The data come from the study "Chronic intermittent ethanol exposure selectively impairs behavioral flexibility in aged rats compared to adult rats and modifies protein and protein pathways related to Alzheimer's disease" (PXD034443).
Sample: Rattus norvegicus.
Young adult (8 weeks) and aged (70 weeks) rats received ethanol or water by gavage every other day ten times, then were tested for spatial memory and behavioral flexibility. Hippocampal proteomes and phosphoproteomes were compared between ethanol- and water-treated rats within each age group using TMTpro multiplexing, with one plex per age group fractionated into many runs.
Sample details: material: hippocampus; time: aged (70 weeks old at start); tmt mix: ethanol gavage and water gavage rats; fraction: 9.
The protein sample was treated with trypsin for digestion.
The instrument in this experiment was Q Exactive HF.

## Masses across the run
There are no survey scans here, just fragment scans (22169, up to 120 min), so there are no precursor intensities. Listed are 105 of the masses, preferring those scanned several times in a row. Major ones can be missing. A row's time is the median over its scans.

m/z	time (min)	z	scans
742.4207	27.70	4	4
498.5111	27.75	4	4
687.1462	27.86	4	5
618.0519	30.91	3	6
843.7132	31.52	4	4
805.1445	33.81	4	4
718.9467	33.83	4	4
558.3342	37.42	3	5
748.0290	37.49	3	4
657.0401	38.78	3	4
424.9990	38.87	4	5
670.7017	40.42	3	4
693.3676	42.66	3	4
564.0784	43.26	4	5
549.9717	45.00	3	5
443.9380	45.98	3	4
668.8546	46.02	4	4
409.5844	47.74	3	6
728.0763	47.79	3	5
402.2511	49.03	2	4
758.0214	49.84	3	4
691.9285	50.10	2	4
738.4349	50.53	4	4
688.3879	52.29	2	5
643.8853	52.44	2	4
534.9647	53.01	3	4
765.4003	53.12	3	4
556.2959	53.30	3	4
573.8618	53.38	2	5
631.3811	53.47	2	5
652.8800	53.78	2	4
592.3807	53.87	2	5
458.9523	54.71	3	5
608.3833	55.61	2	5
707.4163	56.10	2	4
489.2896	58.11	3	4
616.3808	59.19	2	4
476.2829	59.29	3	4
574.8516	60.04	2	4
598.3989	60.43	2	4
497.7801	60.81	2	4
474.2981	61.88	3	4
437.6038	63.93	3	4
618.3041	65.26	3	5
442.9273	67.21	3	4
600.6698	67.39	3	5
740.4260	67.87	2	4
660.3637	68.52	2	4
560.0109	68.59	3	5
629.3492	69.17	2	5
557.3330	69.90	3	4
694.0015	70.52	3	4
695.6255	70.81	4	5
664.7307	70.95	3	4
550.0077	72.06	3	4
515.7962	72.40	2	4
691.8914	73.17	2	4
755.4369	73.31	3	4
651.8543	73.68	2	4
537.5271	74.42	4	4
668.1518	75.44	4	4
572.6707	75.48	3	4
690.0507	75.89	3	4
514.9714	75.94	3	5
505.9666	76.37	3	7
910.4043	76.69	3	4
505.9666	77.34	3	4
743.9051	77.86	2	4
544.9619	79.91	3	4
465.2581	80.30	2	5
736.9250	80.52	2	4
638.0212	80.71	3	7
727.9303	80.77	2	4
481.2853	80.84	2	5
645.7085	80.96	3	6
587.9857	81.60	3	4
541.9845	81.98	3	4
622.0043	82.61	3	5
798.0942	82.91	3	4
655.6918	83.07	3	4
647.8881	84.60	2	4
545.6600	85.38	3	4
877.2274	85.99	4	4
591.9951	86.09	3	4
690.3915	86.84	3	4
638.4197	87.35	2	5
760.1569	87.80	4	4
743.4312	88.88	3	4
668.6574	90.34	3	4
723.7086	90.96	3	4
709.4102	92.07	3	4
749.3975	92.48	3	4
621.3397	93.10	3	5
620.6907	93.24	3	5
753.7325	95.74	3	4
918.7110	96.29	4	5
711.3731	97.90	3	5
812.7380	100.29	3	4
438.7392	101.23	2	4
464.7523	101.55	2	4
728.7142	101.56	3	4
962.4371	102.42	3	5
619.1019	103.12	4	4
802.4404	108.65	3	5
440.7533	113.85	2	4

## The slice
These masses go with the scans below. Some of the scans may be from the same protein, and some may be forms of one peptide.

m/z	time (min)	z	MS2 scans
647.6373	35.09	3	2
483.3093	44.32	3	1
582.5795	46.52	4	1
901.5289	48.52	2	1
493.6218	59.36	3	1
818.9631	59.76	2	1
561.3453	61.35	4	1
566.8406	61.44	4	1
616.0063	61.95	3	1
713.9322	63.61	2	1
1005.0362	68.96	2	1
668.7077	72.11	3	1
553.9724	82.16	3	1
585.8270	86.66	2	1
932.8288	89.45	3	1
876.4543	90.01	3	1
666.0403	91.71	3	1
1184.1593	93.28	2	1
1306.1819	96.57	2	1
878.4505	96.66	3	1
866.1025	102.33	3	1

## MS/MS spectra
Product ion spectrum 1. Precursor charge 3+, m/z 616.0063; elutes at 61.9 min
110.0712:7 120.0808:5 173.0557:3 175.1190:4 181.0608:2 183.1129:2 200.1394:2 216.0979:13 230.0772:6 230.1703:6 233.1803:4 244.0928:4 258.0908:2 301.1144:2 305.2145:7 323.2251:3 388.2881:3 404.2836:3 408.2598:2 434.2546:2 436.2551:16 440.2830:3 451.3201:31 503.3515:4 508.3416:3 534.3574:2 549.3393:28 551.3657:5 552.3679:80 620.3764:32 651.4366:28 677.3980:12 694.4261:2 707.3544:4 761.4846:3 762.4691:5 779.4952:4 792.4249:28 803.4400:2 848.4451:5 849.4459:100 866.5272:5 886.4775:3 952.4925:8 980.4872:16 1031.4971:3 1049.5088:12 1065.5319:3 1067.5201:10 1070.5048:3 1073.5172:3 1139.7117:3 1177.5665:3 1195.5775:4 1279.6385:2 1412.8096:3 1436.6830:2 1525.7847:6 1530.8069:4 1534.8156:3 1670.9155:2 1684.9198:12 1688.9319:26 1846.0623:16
Proposed peptide: [+304.2071]-MLAGDGMSQVTK[+304.2071] - very high
Annotated peaks: b(6) (849.4459) | y(2) (552.3679) | b(3) (620.3764) | y(1) (451.3201) | b(5) (792.4249) | y(3) (651.4366) | b(2) (549.3393) | b(7) (980.4872) | b(1) (436.2551) | SQ internal (216.0979) | b(4) (677.3980) | b(8)-H2O (1049.5088) | b(8) (1067.5201) | a(7) (952.4925) | whole tag (305.2145) | GDG internal (230.0772) | y(4)-NH3 (762.4691) | y(5) (866.5272) | y(4) (779.4952) | AGD internal (244.0928) | b(9) (1195.5775) | y(4)-H2O (761.4846) | b(9)-H2O (1177.5665) | GD internal (173.0557) | AGDG internal (301.1144) | a(1) (408.2598) | y(2)-H2O (534.3574)

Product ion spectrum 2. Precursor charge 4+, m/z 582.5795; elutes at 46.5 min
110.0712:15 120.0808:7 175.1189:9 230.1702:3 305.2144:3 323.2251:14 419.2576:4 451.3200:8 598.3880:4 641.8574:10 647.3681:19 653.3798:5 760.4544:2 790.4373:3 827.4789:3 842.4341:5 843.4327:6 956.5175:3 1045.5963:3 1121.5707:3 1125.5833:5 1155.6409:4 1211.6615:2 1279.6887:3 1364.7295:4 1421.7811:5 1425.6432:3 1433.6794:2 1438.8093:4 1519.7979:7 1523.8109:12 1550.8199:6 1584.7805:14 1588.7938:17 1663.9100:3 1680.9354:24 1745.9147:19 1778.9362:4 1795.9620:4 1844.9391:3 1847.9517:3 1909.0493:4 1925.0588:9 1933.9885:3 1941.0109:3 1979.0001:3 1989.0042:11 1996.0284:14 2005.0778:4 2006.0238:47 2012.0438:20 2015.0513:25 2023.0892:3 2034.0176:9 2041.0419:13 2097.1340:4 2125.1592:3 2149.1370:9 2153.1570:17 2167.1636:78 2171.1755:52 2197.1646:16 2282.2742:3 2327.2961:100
Proposed peptide: unassigned

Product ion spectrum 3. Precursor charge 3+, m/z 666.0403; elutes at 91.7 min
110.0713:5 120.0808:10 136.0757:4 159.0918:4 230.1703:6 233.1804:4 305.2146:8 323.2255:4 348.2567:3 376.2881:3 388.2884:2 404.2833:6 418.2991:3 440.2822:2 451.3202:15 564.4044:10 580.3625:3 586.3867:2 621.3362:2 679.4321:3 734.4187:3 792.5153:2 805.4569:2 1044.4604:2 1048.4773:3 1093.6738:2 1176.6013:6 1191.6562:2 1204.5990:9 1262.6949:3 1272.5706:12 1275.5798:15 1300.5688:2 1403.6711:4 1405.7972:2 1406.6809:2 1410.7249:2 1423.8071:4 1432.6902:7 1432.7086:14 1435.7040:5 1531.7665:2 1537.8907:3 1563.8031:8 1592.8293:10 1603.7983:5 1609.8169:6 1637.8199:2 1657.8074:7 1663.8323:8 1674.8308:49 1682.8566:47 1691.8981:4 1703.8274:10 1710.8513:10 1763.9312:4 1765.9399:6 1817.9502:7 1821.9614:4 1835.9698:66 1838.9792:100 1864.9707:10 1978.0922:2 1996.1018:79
Proposed peptide: [+304.2071]-VC[+57.0215]GLATFEIDLK[+304.2071] + a sodium ion in place of a proton (+21.982 Da) (site open) - low
Annotated peaks: precursor (1996.1018) | y(1) (451.3202) | b(10) (1432.7086) | imm F (120.0808) | y(2) (564.4044) | y(11) (1592.8293) | b(8) (1204.5990) | whole tag (305.2146) | b(1) (404.2833) | a(8) (1176.6013) | y(3) (679.4321) | y(8) (1262.6949) | b(4) (734.4187) | a(1) (376.2881) | b(3) (621.3362) | y(4) (792.5153) | y(7) (1191.6562) | b(5) (805.4569)

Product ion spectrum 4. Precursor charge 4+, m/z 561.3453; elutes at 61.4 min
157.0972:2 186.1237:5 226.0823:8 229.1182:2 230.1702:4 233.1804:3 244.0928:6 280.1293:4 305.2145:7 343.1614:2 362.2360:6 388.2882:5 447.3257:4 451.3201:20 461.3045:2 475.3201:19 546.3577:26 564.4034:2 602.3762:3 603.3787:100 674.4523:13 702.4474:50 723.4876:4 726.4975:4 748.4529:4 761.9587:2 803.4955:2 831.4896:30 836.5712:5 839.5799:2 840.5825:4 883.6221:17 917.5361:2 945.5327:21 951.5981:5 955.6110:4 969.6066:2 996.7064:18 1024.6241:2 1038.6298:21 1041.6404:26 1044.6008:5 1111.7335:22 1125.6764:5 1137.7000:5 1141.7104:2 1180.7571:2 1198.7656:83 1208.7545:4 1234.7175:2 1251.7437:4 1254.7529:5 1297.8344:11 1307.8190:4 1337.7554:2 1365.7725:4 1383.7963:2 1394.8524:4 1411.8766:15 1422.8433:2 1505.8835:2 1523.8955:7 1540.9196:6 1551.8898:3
Proposed peptide: [+304.2071]-GLAGVENVSDLK[+304.2071]K[+304.2071] - very high
Annotated peaks: b(4) (603.3787) | y(5) (1198.7656) | b(5) (702.4474) | b(6) (831.4896) | b(3) (546.3577) | y(4) (1111.7335) | b(7) (945.5327) | y(1) (451.3201) | b(2) (475.3201) | y(3) (996.7064) | y(2) (883.6221) | y(7) (1411.8766) | a(5) (674.4523) | y(6) (1297.8344) | EN-H2O internal (226.0823) | whole tag (305.2145) | y(8)-NH3 (1523.8955) | y(8) (1540.9196) | EN internal (244.0928) | b(1) (362.2360) | b(8) (1044.6008) | SDLK[+304.2071] internal (748.4529) | y(7)-NH3 (1394.8524) | a(2) (447.3257) | y(5)-H2O (1180.7571) | y(8)-H2O^2+ (761.9587) | VE internal (229.1182) | a(6) (803.4955) | VEN internal (343.1614) | a(7) (917.5361) | GV internal (157.0972)

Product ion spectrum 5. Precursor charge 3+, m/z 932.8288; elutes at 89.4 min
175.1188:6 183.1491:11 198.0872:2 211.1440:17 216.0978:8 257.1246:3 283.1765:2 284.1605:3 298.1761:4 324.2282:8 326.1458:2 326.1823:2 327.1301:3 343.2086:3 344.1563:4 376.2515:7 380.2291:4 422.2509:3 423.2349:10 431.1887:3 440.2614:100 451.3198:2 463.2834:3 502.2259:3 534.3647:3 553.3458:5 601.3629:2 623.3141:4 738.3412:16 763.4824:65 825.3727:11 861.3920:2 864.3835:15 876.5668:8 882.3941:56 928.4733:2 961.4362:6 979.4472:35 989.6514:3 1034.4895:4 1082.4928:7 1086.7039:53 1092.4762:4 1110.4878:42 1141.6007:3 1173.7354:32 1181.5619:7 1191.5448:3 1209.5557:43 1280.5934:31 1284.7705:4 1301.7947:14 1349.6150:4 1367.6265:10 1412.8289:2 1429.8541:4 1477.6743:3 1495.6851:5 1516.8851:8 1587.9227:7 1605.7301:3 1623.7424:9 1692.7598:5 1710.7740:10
Proposed peptide: [+304.2071]-ASC[+57.0215]DSGPMVASQQSPLLPLIPPAR - very high
Annotated peaks: y(4) (440.2614) | y(7) (763.4824) | b(6) (882.3941) | y(10) (1086.7039) | b(9) (1209.5557) | b(8) (1110.4878) | b(7) (979.4472) | y(11) (1173.7354) | b(10) (1280.5934) | PL internal (211.1440) | b(4) (738.3412) | b(6)-H2O (864.3835) | y(12) (1301.7947) | b(5) (825.3727) | PL-CO internal (183.1491) | y(4)-NH3 (423.2349) | b(14) (1710.7740) | b(11) (1367.6265) | b(13) (1623.7424) | y(14) (1516.8851) | SQ internal (216.0978) | y(8) (876.5668) | PLL internal (324.2282) | b(1) (376.2515) | a(9) (1181.5619) | a(8) (1082.4928) | y(15) (1587.9227) | y(1) (175.1188) | b(7)-H2O (961.4362) | b(12) (1495.6851) | b(14)-H2O (1692.7598) | y(5) (553.3458) | b(8)-H2O (1092.4762) | b(11)-H2O (1349.6150) | y(13) (1429.8541) | SQQ internal (344.1563) | SPL internal (298.1761) | b(3) (623.3141) | y(12)-NH3 (1284.7705) | QQ internal (257.1246) | y(3) (343.2086) | y(4)-H2O (422.2509) | b(9)-H2O (1191.5448) | b(13)-H2O (1605.7301) | y(9) (989.6514) | b(2) (463.2834) | SQQS internal (431.1887) | PLLPL internal (534.3647) | b(12)-H2O (1477.6743) | y(3)-NH3 (326.1823) | y(13)-NH3 (1412.8289) | SQ-H2O internal (198.0872) | SQQ-H2O internal (326.1458)

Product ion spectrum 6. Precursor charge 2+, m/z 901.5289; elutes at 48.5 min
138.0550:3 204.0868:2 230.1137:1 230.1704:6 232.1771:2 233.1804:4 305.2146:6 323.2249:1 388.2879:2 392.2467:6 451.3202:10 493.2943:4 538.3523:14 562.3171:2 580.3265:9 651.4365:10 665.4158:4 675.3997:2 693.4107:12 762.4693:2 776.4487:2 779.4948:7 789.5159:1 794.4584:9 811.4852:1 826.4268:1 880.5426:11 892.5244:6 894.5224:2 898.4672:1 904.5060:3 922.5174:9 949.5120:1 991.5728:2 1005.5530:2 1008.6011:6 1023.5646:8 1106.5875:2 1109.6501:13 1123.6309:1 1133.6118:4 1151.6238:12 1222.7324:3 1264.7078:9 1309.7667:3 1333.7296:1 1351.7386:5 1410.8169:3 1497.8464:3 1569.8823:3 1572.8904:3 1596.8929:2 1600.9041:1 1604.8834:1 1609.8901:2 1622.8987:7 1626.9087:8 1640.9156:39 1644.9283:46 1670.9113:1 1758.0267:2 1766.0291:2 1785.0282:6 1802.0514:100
Proposed peptide: [+304.2071]-STSITQTQLSK[+304.2071] - very high
Annotated peaks: precursor (1802.0514) | y(2) (538.3523) | y(7) (1109.6501) | b(8) (1151.6238) | b(4) (693.4107) | y(5) (880.5426) | y(3) (651.4365) | y(1) (451.3202) | b(3) (580.3265) | b(5) (794.4584) | b(6) (922.5174) | b(9) (1264.7078) | b(7) (1023.5646) | y(4) (779.4948) | b(1) (392.2467) | y(6) (1008.6011) | precursor-H2O^2+ (892.5244) | whole tag (305.2146) | b(10) (1351.7386) | a(4) (665.4158) | b(2) (493.2943) | b(8)-H2O (1133.6118) | y(9) (1309.7667) | y(8) (1222.7324) | y(10) (1410.8169) | b(6)-H2O (904.5060) | b(7)-H2O (1005.5530) | b(4)-H2O (675.3997) | y(4)-NH3 (762.4693) | y(6)-NH3 (991.5728) | b(3)-H2O (562.3171) | b(5)-H2O (776.4487) | a(6) (894.5224) | a(8) (1123.6309) | TQ internal (230.1137) | b(10)-H2O (1333.7296)

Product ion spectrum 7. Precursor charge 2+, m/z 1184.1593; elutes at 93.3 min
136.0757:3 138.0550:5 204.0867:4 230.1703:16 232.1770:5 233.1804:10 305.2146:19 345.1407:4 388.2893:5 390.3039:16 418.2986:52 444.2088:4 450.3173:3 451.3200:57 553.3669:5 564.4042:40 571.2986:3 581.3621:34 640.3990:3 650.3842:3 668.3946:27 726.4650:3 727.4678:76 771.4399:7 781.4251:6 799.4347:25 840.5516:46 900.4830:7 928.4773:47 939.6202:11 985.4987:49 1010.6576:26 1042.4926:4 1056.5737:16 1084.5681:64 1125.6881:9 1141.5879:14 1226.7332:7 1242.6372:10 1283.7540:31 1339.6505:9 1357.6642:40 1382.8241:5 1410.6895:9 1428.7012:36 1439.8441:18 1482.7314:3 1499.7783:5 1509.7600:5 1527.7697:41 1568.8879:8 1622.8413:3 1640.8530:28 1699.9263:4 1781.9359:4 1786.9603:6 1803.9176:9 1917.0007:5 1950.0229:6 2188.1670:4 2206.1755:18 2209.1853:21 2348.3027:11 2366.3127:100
Proposed peptide: [+304.2071]-LYSMEGVGTDAVIYLK[+304.2071] - very high
Annotated peaks: y(3) (727.4678) | b(7) (1084.5681) | y(1) (451.3200) | b(1) (418.2986) | b(6) (985.4987) | b(5) (928.4773) | y(4) (840.5516) | b(12) (1527.7697) | b(10) (1357.6642) | y(2) (564.4042) | b(11) (1428.7012) | b(2) (581.3621) | y(9) (1283.7540) | b(13) (1640.8530) | b(3) (668.3946) | y(6) (1010.6576) | b(4) (799.4347) | whole tag (305.2146) | y(11) (1439.8441) | a(7) (1056.5737) | a(1) (390.3039) | b(8) (1141.5879) | y(5) (939.6202) | b(9) (1242.6372) | b(14) (1803.9176) | y(7) (1125.6881) | b(10)-H2O (1339.6505) | b(11)-H2O (1410.6895) | y(12) (1568.8879) | a(4) (771.4399) | a(5) (900.4830) | y(8) (1226.7332) | b(4)-H2O (781.4251) | y(14) (1786.9603) | y(15) (1950.0229) | y(10) (1382.8241) | b(12)-H2O (1509.7600) | a(12) (1499.7783) | b(15) (1917.0007) | a(2) (553.3669) | y(13) (1699.9263) | GTDA internal (345.1407) | b(3)-H2O (650.3842) | a(3) (640.3990) | imm Y (136.0757) | b(13)-H2O (1622.8413)

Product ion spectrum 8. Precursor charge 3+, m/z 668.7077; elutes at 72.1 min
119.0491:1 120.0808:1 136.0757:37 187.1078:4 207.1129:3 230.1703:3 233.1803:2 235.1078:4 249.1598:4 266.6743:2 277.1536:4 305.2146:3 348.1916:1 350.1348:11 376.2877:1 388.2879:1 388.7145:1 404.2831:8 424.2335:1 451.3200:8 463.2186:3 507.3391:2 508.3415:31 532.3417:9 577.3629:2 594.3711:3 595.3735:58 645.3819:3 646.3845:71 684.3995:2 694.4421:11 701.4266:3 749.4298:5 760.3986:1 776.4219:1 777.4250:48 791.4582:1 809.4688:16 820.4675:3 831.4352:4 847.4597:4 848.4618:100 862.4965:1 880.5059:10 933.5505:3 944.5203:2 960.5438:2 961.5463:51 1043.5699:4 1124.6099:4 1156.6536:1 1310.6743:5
Proposed peptide: [+304.2071]-VQNMALYADVSGK[+304.2071] - very high
Annotated peaks: b(5) (848.4618) | b(3) (646.3845) | y(3) (595.3735) | b(6) (961.5463) | b(4) (777.4250) | imm Y (136.0757) | y(2) (508.3415) | y(5) (809.4688) | y(4) (694.4421) | YAD internal (350.1348) | y(6) (880.5059) | b(2) (532.3417) | y(1) (451.3200) | b(1) (404.2831) | b(9) (1310.6743) | a(4) (749.4298) | LY-CO internal (249.1598) | LY internal (277.1536) | b(7) (1124.6099) | y(7) (1043.5699) | b(5)-NH3 (831.4352) | VS internal (187.1078) | YA internal (235.1078) | a(5) (820.4675) | a(6) (933.5505) | YA-CO internal (207.1129) | whole tag (305.2146) | LYAD internal (463.2186) | b(6)-NH3 (944.5203) | y(3)-H2O (577.3629) | b(4)-NH3 (760.3986) | y(5)-H2O (791.4582) | a(1) (376.2877) | ALY internal (348.1916) | y(8) (1156.6536) | y(6)-H2O (862.4965)

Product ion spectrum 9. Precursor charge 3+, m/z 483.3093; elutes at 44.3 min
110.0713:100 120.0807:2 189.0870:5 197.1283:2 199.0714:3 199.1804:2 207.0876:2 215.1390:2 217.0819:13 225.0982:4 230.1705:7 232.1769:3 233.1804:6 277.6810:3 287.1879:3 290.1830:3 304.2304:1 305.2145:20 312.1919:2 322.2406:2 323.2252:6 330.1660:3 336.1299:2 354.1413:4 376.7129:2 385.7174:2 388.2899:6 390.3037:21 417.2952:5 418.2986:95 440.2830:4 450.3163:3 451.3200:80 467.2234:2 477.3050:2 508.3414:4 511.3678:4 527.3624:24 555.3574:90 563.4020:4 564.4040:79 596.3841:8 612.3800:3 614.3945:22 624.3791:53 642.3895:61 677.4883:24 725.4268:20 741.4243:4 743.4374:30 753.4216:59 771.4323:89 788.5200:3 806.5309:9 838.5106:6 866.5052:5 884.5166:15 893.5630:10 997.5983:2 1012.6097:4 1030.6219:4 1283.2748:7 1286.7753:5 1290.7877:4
Proposed peptide: [+304.2071]-IHSEILK[+304.2071] - very high
Annotated peaks: imm H (110.0713) | b(1) (418.2986) | b(2) (555.3574) | b(4) (771.4323) | y(1) (451.3200) | y(2) (564.4040) | b(3) (642.3895) | b(4)-H2O (753.4216) | b(3)-H2O (624.3791) | a(4) (743.4374) | a(2) (527.3624) | y(3) (677.4883) | a(3) (614.3945) | a(1) (390.3037) | whole tag (305.2145) | b(5) (884.5166) | SE internal (217.0819) | y(5) (893.5630) | y(4) (806.5309) | b(5)-H2O (866.5052) | SE-CO internal (189.0870) | HS internal (225.0982) | y(6) (1030.6219) | y(6)-H2O (1012.6097) | HSE internal (354.1413) | y(4)-H2O (788.5200) | SEI internal (330.1660) | SE-H2O internal (199.0714) | HSE-H2O internal (336.1299) | HS-H2O internal (207.0876) | HSEI internal (467.2234) | b(6) (997.5983) | precursor-H2O^3+ (477.3050)

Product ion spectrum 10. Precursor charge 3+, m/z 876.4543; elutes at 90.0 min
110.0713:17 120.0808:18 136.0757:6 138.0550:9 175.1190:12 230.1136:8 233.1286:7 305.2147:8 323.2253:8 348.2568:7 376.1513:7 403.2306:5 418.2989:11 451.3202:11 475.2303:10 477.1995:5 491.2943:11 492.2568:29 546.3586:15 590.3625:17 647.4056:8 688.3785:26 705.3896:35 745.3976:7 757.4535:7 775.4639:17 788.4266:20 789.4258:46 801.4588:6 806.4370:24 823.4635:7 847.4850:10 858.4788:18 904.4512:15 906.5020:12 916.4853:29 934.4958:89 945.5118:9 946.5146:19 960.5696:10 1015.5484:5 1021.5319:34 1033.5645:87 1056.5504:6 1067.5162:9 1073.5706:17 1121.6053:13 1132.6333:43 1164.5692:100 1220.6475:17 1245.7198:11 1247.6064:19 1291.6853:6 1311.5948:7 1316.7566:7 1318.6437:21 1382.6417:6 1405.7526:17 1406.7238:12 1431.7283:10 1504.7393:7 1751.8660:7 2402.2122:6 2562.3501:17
Proposed peptide: [+304.2071]-WVDTQVVLAM[+15.9949]PYDTPVPGYR - very high
Annotated peaks: y(10) (1164.5692) | b(5) (934.4958) | b(6) (1033.5645) | y(7) (789.4258) | b(7) (1132.6333) | b(3) (705.3896) | y(4) (492.2568) | b(5)-H2O (916.4853) | y(6) (688.3785) | b(4) (806.4370) | y(12)-CH4SO (1318.6437) | b(4)-H2O (788.4266) | y(11)-CH4SO (1247.6064) | b(2) (590.3625) | y(8) (904.4512) | a(5) (906.5020) | y(1) (175.1190) | b(1) (491.2943) | b(8) (1245.7198) | y(13)-CH4SO (1431.7283) | y(4)-NH3 (475.2303) | y(9) (1067.5162) | whole tag (305.2147) | TQ internal (230.1136) | b(9) (1316.7566) | y(11) (1311.5948) | PYD internal (376.1513) | imm Y (136.0757) | y(12) (1382.6417) | b(6)-H2O (1015.5484) | PYDT internal (477.1995)

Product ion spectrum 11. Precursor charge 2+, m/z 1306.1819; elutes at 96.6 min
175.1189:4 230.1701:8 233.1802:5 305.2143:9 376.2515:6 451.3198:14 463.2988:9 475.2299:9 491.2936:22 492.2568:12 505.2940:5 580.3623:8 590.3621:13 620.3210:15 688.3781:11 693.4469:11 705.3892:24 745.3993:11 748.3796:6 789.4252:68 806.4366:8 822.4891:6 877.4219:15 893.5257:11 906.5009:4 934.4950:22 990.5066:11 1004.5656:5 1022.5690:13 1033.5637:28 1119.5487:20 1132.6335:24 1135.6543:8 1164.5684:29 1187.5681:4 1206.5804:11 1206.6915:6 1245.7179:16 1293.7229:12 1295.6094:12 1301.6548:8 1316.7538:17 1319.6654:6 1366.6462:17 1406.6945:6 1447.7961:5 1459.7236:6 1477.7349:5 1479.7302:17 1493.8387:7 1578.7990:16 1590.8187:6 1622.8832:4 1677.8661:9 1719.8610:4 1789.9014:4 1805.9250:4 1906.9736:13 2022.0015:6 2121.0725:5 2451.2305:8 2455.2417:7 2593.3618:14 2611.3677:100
Compared with scan 10, the neutral mass is about 15.99 Da lighter. The peaks in common include that scan's b(7), b(8), b(9), y(1), y(4), y(6), y(7) and y(10). Moved by the same mass: scan 10's y(11) to 1295.6094, y(12) to 1366.6462.
Proposed peptide: [+304.2071]-WVDTQVVLAMPYDTPVPGYR - very high
Annotated peaks: precursor (2611.3677) | y(7) (789.4252) | y(10) (1164.5684) | b(6) (1033.5637) | b(3) (705.3892) | b(7) (1132.6335) | b(5) (934.4950) | b(1) (491.2936) | y(13) (1479.7302) | y(12) (1366.6462) | b(9) (1316.7538) | y(14) (1578.7990) | b(8) (1245.7179) | y(17) (1906.9736) | b(2) (590.3621) | y(11) (1295.6094) | y(4) (492.2568) | y(6) (688.3781) | whole tag (305.2143) | y(15) (1677.8661) | a(1) (463.2988) | y(4)-NH3 (475.2299) | b(4) (806.4366) | y(18) (2022.0015) | b(10) (1447.7961) | y(19) (2121.0725) | y(16) (1805.9250) | y(1) (175.1189) | a(5) (906.5009)

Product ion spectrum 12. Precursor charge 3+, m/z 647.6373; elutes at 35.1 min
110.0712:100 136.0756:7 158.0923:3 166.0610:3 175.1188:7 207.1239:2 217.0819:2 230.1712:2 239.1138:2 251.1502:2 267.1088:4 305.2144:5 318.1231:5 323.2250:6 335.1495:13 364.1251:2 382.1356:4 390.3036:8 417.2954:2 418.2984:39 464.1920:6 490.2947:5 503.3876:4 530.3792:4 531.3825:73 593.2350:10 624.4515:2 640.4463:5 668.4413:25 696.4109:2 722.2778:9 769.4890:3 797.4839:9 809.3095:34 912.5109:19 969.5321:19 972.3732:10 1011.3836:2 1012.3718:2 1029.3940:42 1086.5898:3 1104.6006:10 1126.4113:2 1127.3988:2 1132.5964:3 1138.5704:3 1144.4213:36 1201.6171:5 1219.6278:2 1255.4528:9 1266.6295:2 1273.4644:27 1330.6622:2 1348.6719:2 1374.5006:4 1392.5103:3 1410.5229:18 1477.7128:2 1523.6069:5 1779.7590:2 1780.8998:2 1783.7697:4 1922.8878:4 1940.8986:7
Proposed peptide: [+304.2071]-IIHEDGYSEEEC[+57.0215]R - very high
Annotated peaks: imm H (110.0712) | b(2) (531.3825) | y(8) (1029.3940) | b(1) (418.2984) | y(9) (1144.4213) | y(6) (809.3095) | y(10) (1273.4644) | b(3) (668.4413) | b(5) (912.5109) | b(6) (969.5321) | y(11) (1410.5229) | y(2) (335.1495) | y(7) (972.3732) | a(7) (1104.6006) | y(4) (593.2350) | b(4) (797.4839) | y(5) (722.2778) | y(10)-H2O (1255.4528) | a(1) (390.3036) | y(1) (175.1188) | precursor (1940.8986) | imm Y (136.0756) | y(3) (464.1920) | a(3) (640.4463) | y(2)-NH3 (318.1231) | y(12) (1523.6069) | b(8)-H2O (1201.6171) | whole tag (305.2144) | a(2) (503.3876) | HE internal (267.1088) | HED internal (382.1356) | b(7) (1132.5964) | y(11)-H2O (1392.5103) | y(1)-NH3 (158.0923) | a(4) (769.4890) | IH internal (251.1502) | y(9)-NH3 (1127.3988) | b(9)-H2O (1330.6622) | y(9)-H2O (1126.4113) | b(8) (1219.6278) | b(10) (1477.7128) | HE-CO internal (239.1138) | HED-H2O internal (364.1251) | b(9) (1348.6719) | y(8)-H2O (1011.3836) | SE internal (217.0819) | y(8)-NH3 (1012.3718)

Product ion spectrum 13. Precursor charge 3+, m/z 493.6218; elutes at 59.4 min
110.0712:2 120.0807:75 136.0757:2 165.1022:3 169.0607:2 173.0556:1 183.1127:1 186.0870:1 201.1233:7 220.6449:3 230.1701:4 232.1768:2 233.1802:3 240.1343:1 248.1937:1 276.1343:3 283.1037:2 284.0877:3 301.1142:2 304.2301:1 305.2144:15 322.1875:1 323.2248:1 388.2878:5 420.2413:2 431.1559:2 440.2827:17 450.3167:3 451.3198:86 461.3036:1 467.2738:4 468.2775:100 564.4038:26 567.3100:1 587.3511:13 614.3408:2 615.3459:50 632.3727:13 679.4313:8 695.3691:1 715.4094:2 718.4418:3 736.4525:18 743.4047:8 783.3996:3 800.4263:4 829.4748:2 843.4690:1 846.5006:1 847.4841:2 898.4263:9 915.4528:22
Proposed peptide: [+304.2071]-YFQGDLK[+304.2071] - very high
Annotated peaks: b(1) (468.2775) | y(1) (451.3198) | imm F (120.0807) | b(2) (615.3459) | y(2) (564.4038) | b(5) (915.4528) | y(4) (736.4525) | a(1) (440.2827) | whole tag (305.2144) | a(2) (587.3511) | b(5)-NH3 (898.4263) | b(3) (743.4047) | y(3) (679.4313) | b(4) (800.4263) | FQ internal (276.1343) | b(4)-NH3 (783.3996) | y(4)-H2O (718.4418) | a(3) (715.4094) | y(5)-NH3 (847.4841) | imm Y (136.0757) | QGD internal (301.1142) | y(5)-H2O (846.5006) | GD internal (173.0556) | QG internal (186.0870)

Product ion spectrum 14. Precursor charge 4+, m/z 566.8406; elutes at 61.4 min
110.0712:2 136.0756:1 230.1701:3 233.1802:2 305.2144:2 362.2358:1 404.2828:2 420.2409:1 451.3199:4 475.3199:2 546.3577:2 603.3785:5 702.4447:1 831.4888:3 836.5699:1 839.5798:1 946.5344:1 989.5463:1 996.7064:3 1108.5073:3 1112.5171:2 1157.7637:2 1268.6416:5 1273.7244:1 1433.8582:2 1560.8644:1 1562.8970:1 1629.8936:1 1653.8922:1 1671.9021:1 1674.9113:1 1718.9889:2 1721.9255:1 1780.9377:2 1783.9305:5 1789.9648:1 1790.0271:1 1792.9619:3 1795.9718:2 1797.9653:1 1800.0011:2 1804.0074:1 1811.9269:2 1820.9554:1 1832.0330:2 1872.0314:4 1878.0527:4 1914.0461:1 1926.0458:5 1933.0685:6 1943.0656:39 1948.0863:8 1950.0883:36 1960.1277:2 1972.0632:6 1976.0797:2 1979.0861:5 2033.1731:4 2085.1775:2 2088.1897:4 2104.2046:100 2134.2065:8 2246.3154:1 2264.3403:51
Proposed peptide: [+304.2071]-GLAGVENVSDLK[+304.2071]K[+304.2071], carrying a sodium ion in place of a proton (+21.982 Da) at an undetermined site - low
Annotated peaks: precursor (2264.3403) | b(4) (603.3785) | b(10) (1268.6416) | y(1) (451.3199) | y(9)^2+ (831.4888) | y(3) (996.7064) | whole tag (305.2144) | b(2) (475.3199) | b(3) (546.3577) | y(10) (1718.9889) | y(11) (1790.0271) | b(5) (702.4447) | b(1) (362.2358) | y(8) (1562.8970)

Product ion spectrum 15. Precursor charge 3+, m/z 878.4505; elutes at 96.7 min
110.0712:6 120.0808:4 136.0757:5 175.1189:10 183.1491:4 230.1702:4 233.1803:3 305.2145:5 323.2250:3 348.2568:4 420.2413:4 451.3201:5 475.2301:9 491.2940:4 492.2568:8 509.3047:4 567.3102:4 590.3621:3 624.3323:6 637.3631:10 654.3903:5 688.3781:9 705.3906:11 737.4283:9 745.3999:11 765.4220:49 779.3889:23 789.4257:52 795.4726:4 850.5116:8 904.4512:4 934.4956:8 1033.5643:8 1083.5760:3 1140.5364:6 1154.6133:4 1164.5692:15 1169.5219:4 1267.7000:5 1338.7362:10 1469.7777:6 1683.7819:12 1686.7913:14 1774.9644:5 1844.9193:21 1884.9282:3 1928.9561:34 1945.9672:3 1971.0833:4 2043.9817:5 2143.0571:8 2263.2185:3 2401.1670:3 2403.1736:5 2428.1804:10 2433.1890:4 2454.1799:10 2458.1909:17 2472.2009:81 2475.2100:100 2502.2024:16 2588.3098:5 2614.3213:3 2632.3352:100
Proposed peptide: none found

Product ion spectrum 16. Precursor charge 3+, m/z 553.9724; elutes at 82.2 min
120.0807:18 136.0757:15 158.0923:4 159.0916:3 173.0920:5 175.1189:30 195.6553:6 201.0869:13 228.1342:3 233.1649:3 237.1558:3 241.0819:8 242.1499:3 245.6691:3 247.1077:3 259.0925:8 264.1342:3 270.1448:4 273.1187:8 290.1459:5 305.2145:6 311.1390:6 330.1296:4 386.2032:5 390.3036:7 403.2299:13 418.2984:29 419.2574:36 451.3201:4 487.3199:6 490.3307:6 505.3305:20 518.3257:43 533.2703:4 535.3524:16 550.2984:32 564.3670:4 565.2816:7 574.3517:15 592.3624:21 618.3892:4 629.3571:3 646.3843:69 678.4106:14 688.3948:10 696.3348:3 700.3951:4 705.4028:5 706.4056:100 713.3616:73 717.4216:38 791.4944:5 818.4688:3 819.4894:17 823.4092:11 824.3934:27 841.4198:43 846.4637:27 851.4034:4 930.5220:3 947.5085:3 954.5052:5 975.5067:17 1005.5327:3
Proposed peptide: [+304.2071]-ISSNIQYFLDR - very high
Annotated peaks: b(4) (706.4056) | y(5) (713.3616) | y(6) (841.4198) | y(4) (550.2984) | y(1) (175.1189) | b(1) (418.2984) | y(6)-NH3 (824.3934) | b(3) (592.3624) | b(2) (505.3305) | imm F (120.0807) | b(5) (819.4894) | imm Y (136.0757) | b(3)-H2O (574.3517) | a(4) (678.4106) | y(3) (403.2299) | y(6)-H2O (823.4092) | b(4)-H2O (688.3948) | y(2)-NH3 (273.1187) | a(1) (390.3036) | b(2)-H2O (487.3199) | whole tag (305.2145) | YF internal (311.1390) | y(2) (290.1459) | y(7) (954.5052) | a(5) (791.4944) | y(3)-NH3 (386.2032) | y(4)-NH3 (533.2703) | y(1)-NH3 (158.0923) | a(3) (564.3670) | b(6)-NH3 (930.5220) | NI internal (228.1342) | y(5)-NH3 (696.3348) | IQ internal (242.1499)

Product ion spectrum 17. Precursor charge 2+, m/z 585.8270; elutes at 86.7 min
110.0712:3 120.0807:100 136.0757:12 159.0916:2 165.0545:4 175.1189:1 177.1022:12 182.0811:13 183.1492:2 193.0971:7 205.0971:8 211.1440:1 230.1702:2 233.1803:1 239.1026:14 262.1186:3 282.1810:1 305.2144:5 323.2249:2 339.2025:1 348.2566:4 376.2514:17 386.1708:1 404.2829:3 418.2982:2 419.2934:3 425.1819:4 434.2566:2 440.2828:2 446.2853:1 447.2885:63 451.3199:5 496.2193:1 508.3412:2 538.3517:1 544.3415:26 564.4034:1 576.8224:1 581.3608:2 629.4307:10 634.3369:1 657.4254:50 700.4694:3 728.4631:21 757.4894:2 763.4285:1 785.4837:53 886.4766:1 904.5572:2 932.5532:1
Proposed peptide: [+304.2071]-AAPLAGFGY - very high
Annotated peaks: imm F (120.0807) | b(2) (447.2885) | b(6) (785.4837) | b(4) (657.4254) | b(3) (544.3415) | b(5) (728.4631) | b(1) (376.2514) | y(2) (239.1026) | y(1) (182.0811) | GF-CO internal (177.1022) | imm Y (136.0757) | a(4) (629.4307) | GF internal (205.0971) | whole tag (305.2144) | a(1) (348.2566) | y(4)-H2O (425.1819) | a(5) (700.4694) | a(2) (419.2934) | GFG internal (262.1186) | PL-CO internal (183.1492) | a(7) (904.5572) | a(6) (757.4894) | y(3) (386.1708) | PL internal (211.1440) | b(7) (932.5532) | PLAG internal (339.2025) | precursor-H2O^2+ (576.8224) | APL internal (282.1810)

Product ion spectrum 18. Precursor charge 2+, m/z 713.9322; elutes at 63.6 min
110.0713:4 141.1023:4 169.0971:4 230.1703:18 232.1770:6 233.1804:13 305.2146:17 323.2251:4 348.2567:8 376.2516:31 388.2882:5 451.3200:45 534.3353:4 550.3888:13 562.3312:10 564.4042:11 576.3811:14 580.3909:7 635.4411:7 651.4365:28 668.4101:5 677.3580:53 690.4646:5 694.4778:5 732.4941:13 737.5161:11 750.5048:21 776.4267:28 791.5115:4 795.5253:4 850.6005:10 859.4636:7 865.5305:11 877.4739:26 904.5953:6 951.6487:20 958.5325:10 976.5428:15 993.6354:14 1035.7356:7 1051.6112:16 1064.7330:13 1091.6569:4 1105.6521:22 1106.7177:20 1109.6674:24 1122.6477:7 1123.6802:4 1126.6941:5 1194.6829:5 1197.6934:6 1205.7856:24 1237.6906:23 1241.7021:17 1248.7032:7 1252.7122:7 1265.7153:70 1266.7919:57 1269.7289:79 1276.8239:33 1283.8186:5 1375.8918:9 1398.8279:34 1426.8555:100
Proposed peptide: [+304.2071]-AWDVTVK[+304.2071] - very high
Annotated peaks: precursor (1426.8555) | b(3) (677.3580) | y(1) (451.3200) | b(1) (376.2516) | y(3) (651.4365) | b(4) (776.4267) | b(5) (877.4739) | y(4) (750.5048) | whole tag (305.2146) | y(6) (1051.6112) | b(6) (976.5428) | y(2) (550.3888) | y(4)-H2O (732.4941) | y(5) (865.5305) | b(6)-H2O (958.5325) | b(2) (562.3312) | a(1) (348.2567) | b(5)-H2O (859.4636) | a(2) (534.3353)

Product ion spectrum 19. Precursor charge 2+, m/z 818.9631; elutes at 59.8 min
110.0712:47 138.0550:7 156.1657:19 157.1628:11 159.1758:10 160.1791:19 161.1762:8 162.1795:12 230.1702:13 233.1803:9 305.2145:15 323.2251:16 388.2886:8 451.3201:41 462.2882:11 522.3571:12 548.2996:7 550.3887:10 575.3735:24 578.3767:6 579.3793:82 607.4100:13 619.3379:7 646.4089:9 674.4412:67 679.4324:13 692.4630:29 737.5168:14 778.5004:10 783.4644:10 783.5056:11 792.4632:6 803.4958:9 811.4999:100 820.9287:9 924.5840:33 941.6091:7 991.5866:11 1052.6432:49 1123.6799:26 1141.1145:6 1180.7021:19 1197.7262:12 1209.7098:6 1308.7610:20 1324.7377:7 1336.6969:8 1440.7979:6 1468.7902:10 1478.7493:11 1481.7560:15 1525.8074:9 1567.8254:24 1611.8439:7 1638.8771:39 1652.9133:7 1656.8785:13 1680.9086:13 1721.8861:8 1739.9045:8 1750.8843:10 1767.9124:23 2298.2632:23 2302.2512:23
Proposed peptide: no peptide assigned

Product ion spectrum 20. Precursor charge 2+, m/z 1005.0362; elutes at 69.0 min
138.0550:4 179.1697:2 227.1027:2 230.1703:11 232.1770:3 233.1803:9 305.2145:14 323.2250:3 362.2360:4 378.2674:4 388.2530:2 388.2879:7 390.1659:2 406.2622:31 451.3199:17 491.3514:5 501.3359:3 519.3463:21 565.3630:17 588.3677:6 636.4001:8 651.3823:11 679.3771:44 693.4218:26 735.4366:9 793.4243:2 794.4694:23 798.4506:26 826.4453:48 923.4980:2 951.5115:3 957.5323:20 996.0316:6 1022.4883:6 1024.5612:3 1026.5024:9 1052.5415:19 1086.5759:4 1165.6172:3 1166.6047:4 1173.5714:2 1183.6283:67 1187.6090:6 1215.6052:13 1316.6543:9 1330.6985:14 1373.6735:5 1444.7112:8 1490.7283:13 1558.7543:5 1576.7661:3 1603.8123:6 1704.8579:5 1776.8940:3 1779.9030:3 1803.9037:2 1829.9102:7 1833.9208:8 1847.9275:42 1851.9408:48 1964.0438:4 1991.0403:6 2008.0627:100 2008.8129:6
Proposed peptide: [+304.2071]-TIC[+57.0215]FPEYTGANK[+304.2071] - very high
Annotated peaks: y(8) (1183.6283) | b(4) (826.4453) | b(3) (679.3771) | b(1) (406.2622) | a(4) (798.4506) | y(4) (693.4218) | y(5) (794.4694) | b(2) (519.3463) | y(6) (957.5323) | b(6) (1052.5415) | y(2) (565.3630) | y(1) (451.3199) | y(9) (1330.6985) | whole tag (305.2145) | y(10) (1490.7283) | b(7) (1215.6052) | a(3) (651.3823) | b(8) (1316.6543) | y(3) (636.4001) | b(10) (1444.7112) | y(11) (1603.8123) | precursor-H2O^2+ (996.0316) | a(7) (1187.6090) | a(2) (491.3514) | b(11) (1558.7543) | b(9) (1373.6735) | y(8)-NH3 (1166.6047) | y(7) (1086.5759) | a(1) (378.2674) | b(2)-H2O (501.3359) | y(8)-H2O (1165.6172) | PEY internal (390.1659) | b(5) (923.4980) | PE internal (227.1027)

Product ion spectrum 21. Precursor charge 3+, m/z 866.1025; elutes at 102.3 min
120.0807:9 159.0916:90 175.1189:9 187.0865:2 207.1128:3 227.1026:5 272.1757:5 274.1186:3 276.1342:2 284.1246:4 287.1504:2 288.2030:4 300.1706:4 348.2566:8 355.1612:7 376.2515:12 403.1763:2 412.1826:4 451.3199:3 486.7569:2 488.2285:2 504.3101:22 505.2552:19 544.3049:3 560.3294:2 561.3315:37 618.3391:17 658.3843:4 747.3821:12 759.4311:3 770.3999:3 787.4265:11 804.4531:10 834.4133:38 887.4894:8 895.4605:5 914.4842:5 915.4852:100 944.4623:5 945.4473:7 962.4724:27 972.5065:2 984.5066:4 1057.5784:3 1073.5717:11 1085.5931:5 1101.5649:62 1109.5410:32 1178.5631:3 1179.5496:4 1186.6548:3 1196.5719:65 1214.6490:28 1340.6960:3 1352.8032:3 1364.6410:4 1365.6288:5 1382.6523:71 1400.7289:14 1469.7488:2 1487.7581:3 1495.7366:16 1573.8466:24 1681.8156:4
Proposed peptide: [+304.2071]-AQGPEQWLWSFQSELGC[+57.0215]LR - very high
Annotated peaks: b(6) (915.4852) | imm W (159.0916) | y(11) (1382.6523) | y(10) (1196.5719) | b(7) (1101.5649) | y(7) (834.4133) | b(3) (561.3315) | y(9) (1109.5410) | b(8) (1214.6490) | y(8) (962.4724) | b(2) (504.3101) | y(4) (505.2552) | y(5) (618.3391) | y(12) (1495.7366) | b(9) (1400.7289) | b(1) (376.2515) | y(6) (747.3821) | a(7) (1073.5717) | b(5) (787.4265) | y(1) (175.1189) | imm F (120.0807) | a(1) (348.2566) | a(6) (887.4894) | PEQ internal (355.1612) | y(8)-NH3 (945.4473) | y(8)-H2O (944.4623) | PE internal (227.1026) | WL-CO internal (272.1757) | y(11)-NH3 (1365.6288) | b(4) (658.3843) | y(10)-NH3 (1179.5496) | y(2) (288.2030) | WL internal (300.1706) | y(13) (1681.8156) | QGPE internal (412.1826) | GPE internal (284.1246) | y(11)-H2O (1364.6410) | y(10)-H2O (1178.5631) | b(5)-NH3 (770.3999) | b(3)-NH3 (544.3049) | a(5) (759.4311) | b(10) (1487.7581) | WS internal (274.1186) | a(8) (1186.6548) | FQ internal (276.1342) | y(4)-NH3 (488.2285) | b(10)-H2O (1469.7488)

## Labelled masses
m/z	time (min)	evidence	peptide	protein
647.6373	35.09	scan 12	[+304.2071]-IIHEDGYSEEEC[+57.0215]R	Gnai2
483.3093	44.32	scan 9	[+304.2071]-IHSEILK[+304.2071]	Pygm
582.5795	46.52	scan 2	no label	-
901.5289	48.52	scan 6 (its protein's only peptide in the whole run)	[+304.2071]-STSITQTQLSK[+304.2071]	Mt-nd5 (rests on one peptide)
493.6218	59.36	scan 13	[+304.2071]-YFQGDLK[+304.2071]	Pdk3
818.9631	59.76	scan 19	no label	-
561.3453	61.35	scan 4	[+304.2071]-GLAGVENVSDLK[+304.2071]K[+304.2071]	Pygm
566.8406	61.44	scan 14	[+304.2071]-GLAGVENVSDLK[+304.2071]K[+304.2071], carrying a sodium ion in place of a proton (+21.982 Da) at an undetermined site (only a guess)	Pygm, if the peptide is right
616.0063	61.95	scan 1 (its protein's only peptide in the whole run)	[+304.2071]-MLAGDGMSQVTK[+304.2071]	Adgrb3 (rests on one peptide)
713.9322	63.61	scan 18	[+304.2071]-AWDVTVK[+304.2071]	Pygm
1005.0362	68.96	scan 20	[+304.2071]-TIC[+57.0215]FPEYTGANK[+304.2071]	Gnai2
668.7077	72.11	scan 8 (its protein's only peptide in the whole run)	[+304.2071]-VQNMALYADVSGK[+304.2071]	Ssr4 (rests on one peptide)
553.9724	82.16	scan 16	[+304.2071]-ISSNIQYFLDR	Pdk3
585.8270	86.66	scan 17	[+304.2071]-AAPLAGFGY	Pdk3
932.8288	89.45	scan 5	[+304.2071]-ASC[+57.0215]DSGPMVASQQSPLLPLIPPAR	Plxnb1
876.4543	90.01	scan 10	[+304.2071]-WVDTQVVLAM[+15.9949]PYDTPVPGYR	Pygm
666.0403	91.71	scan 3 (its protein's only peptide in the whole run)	[+304.2071]-VC[+57.0215]GLATFEIDLK[+304.2071] with a sodium ion in place of a proton (+21.982 Da) (unlocalised) (only a guess)	Denr, if the peptide is right (rests on one peptide)
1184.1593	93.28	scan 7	[+304.2071]-LYSMEGVGTDAVIYLK[+304.2071]	Pdk3
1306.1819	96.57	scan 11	[+304.2071]-WVDTQVVLAMPYDTPVPGYR	Pygm
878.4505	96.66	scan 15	no label	-
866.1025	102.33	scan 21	[+304.2071]-AQGPEQWLWSFQSELGC[+57.0215]LR	Plxnb1

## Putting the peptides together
- Scans 4, 9, 10, 11 and 18: 4 peptides of Glycogen phosphorylase, muscle form (Pygm, P09812). These scans cover residues 18-30, 216-235, 365-371 and 459-465 of its 842 residues. Scan 14 may belong here too.
- Scans 5 and 21: 2 peptides of Plexin-B1 (Plxnb1, D3ZDX5). These scans cover residues 517-535 and 664-687 of its 2121 residues.
- Scans 7, 13, 16 and 17: 4 peptides of Protein-serine/threonine kinase (Pdk3, A6IPZ9). These scans cover residues 143-153, 318-326 and 337-359 of its 415 residues.
- Scans 12 and 20: 2 peptides of Guanine nucleotide-binding protein G(i) subunit alpha-2 (Gnai2, P04897). These scans cover residues 55-67 and 285-296 of its 355 residues.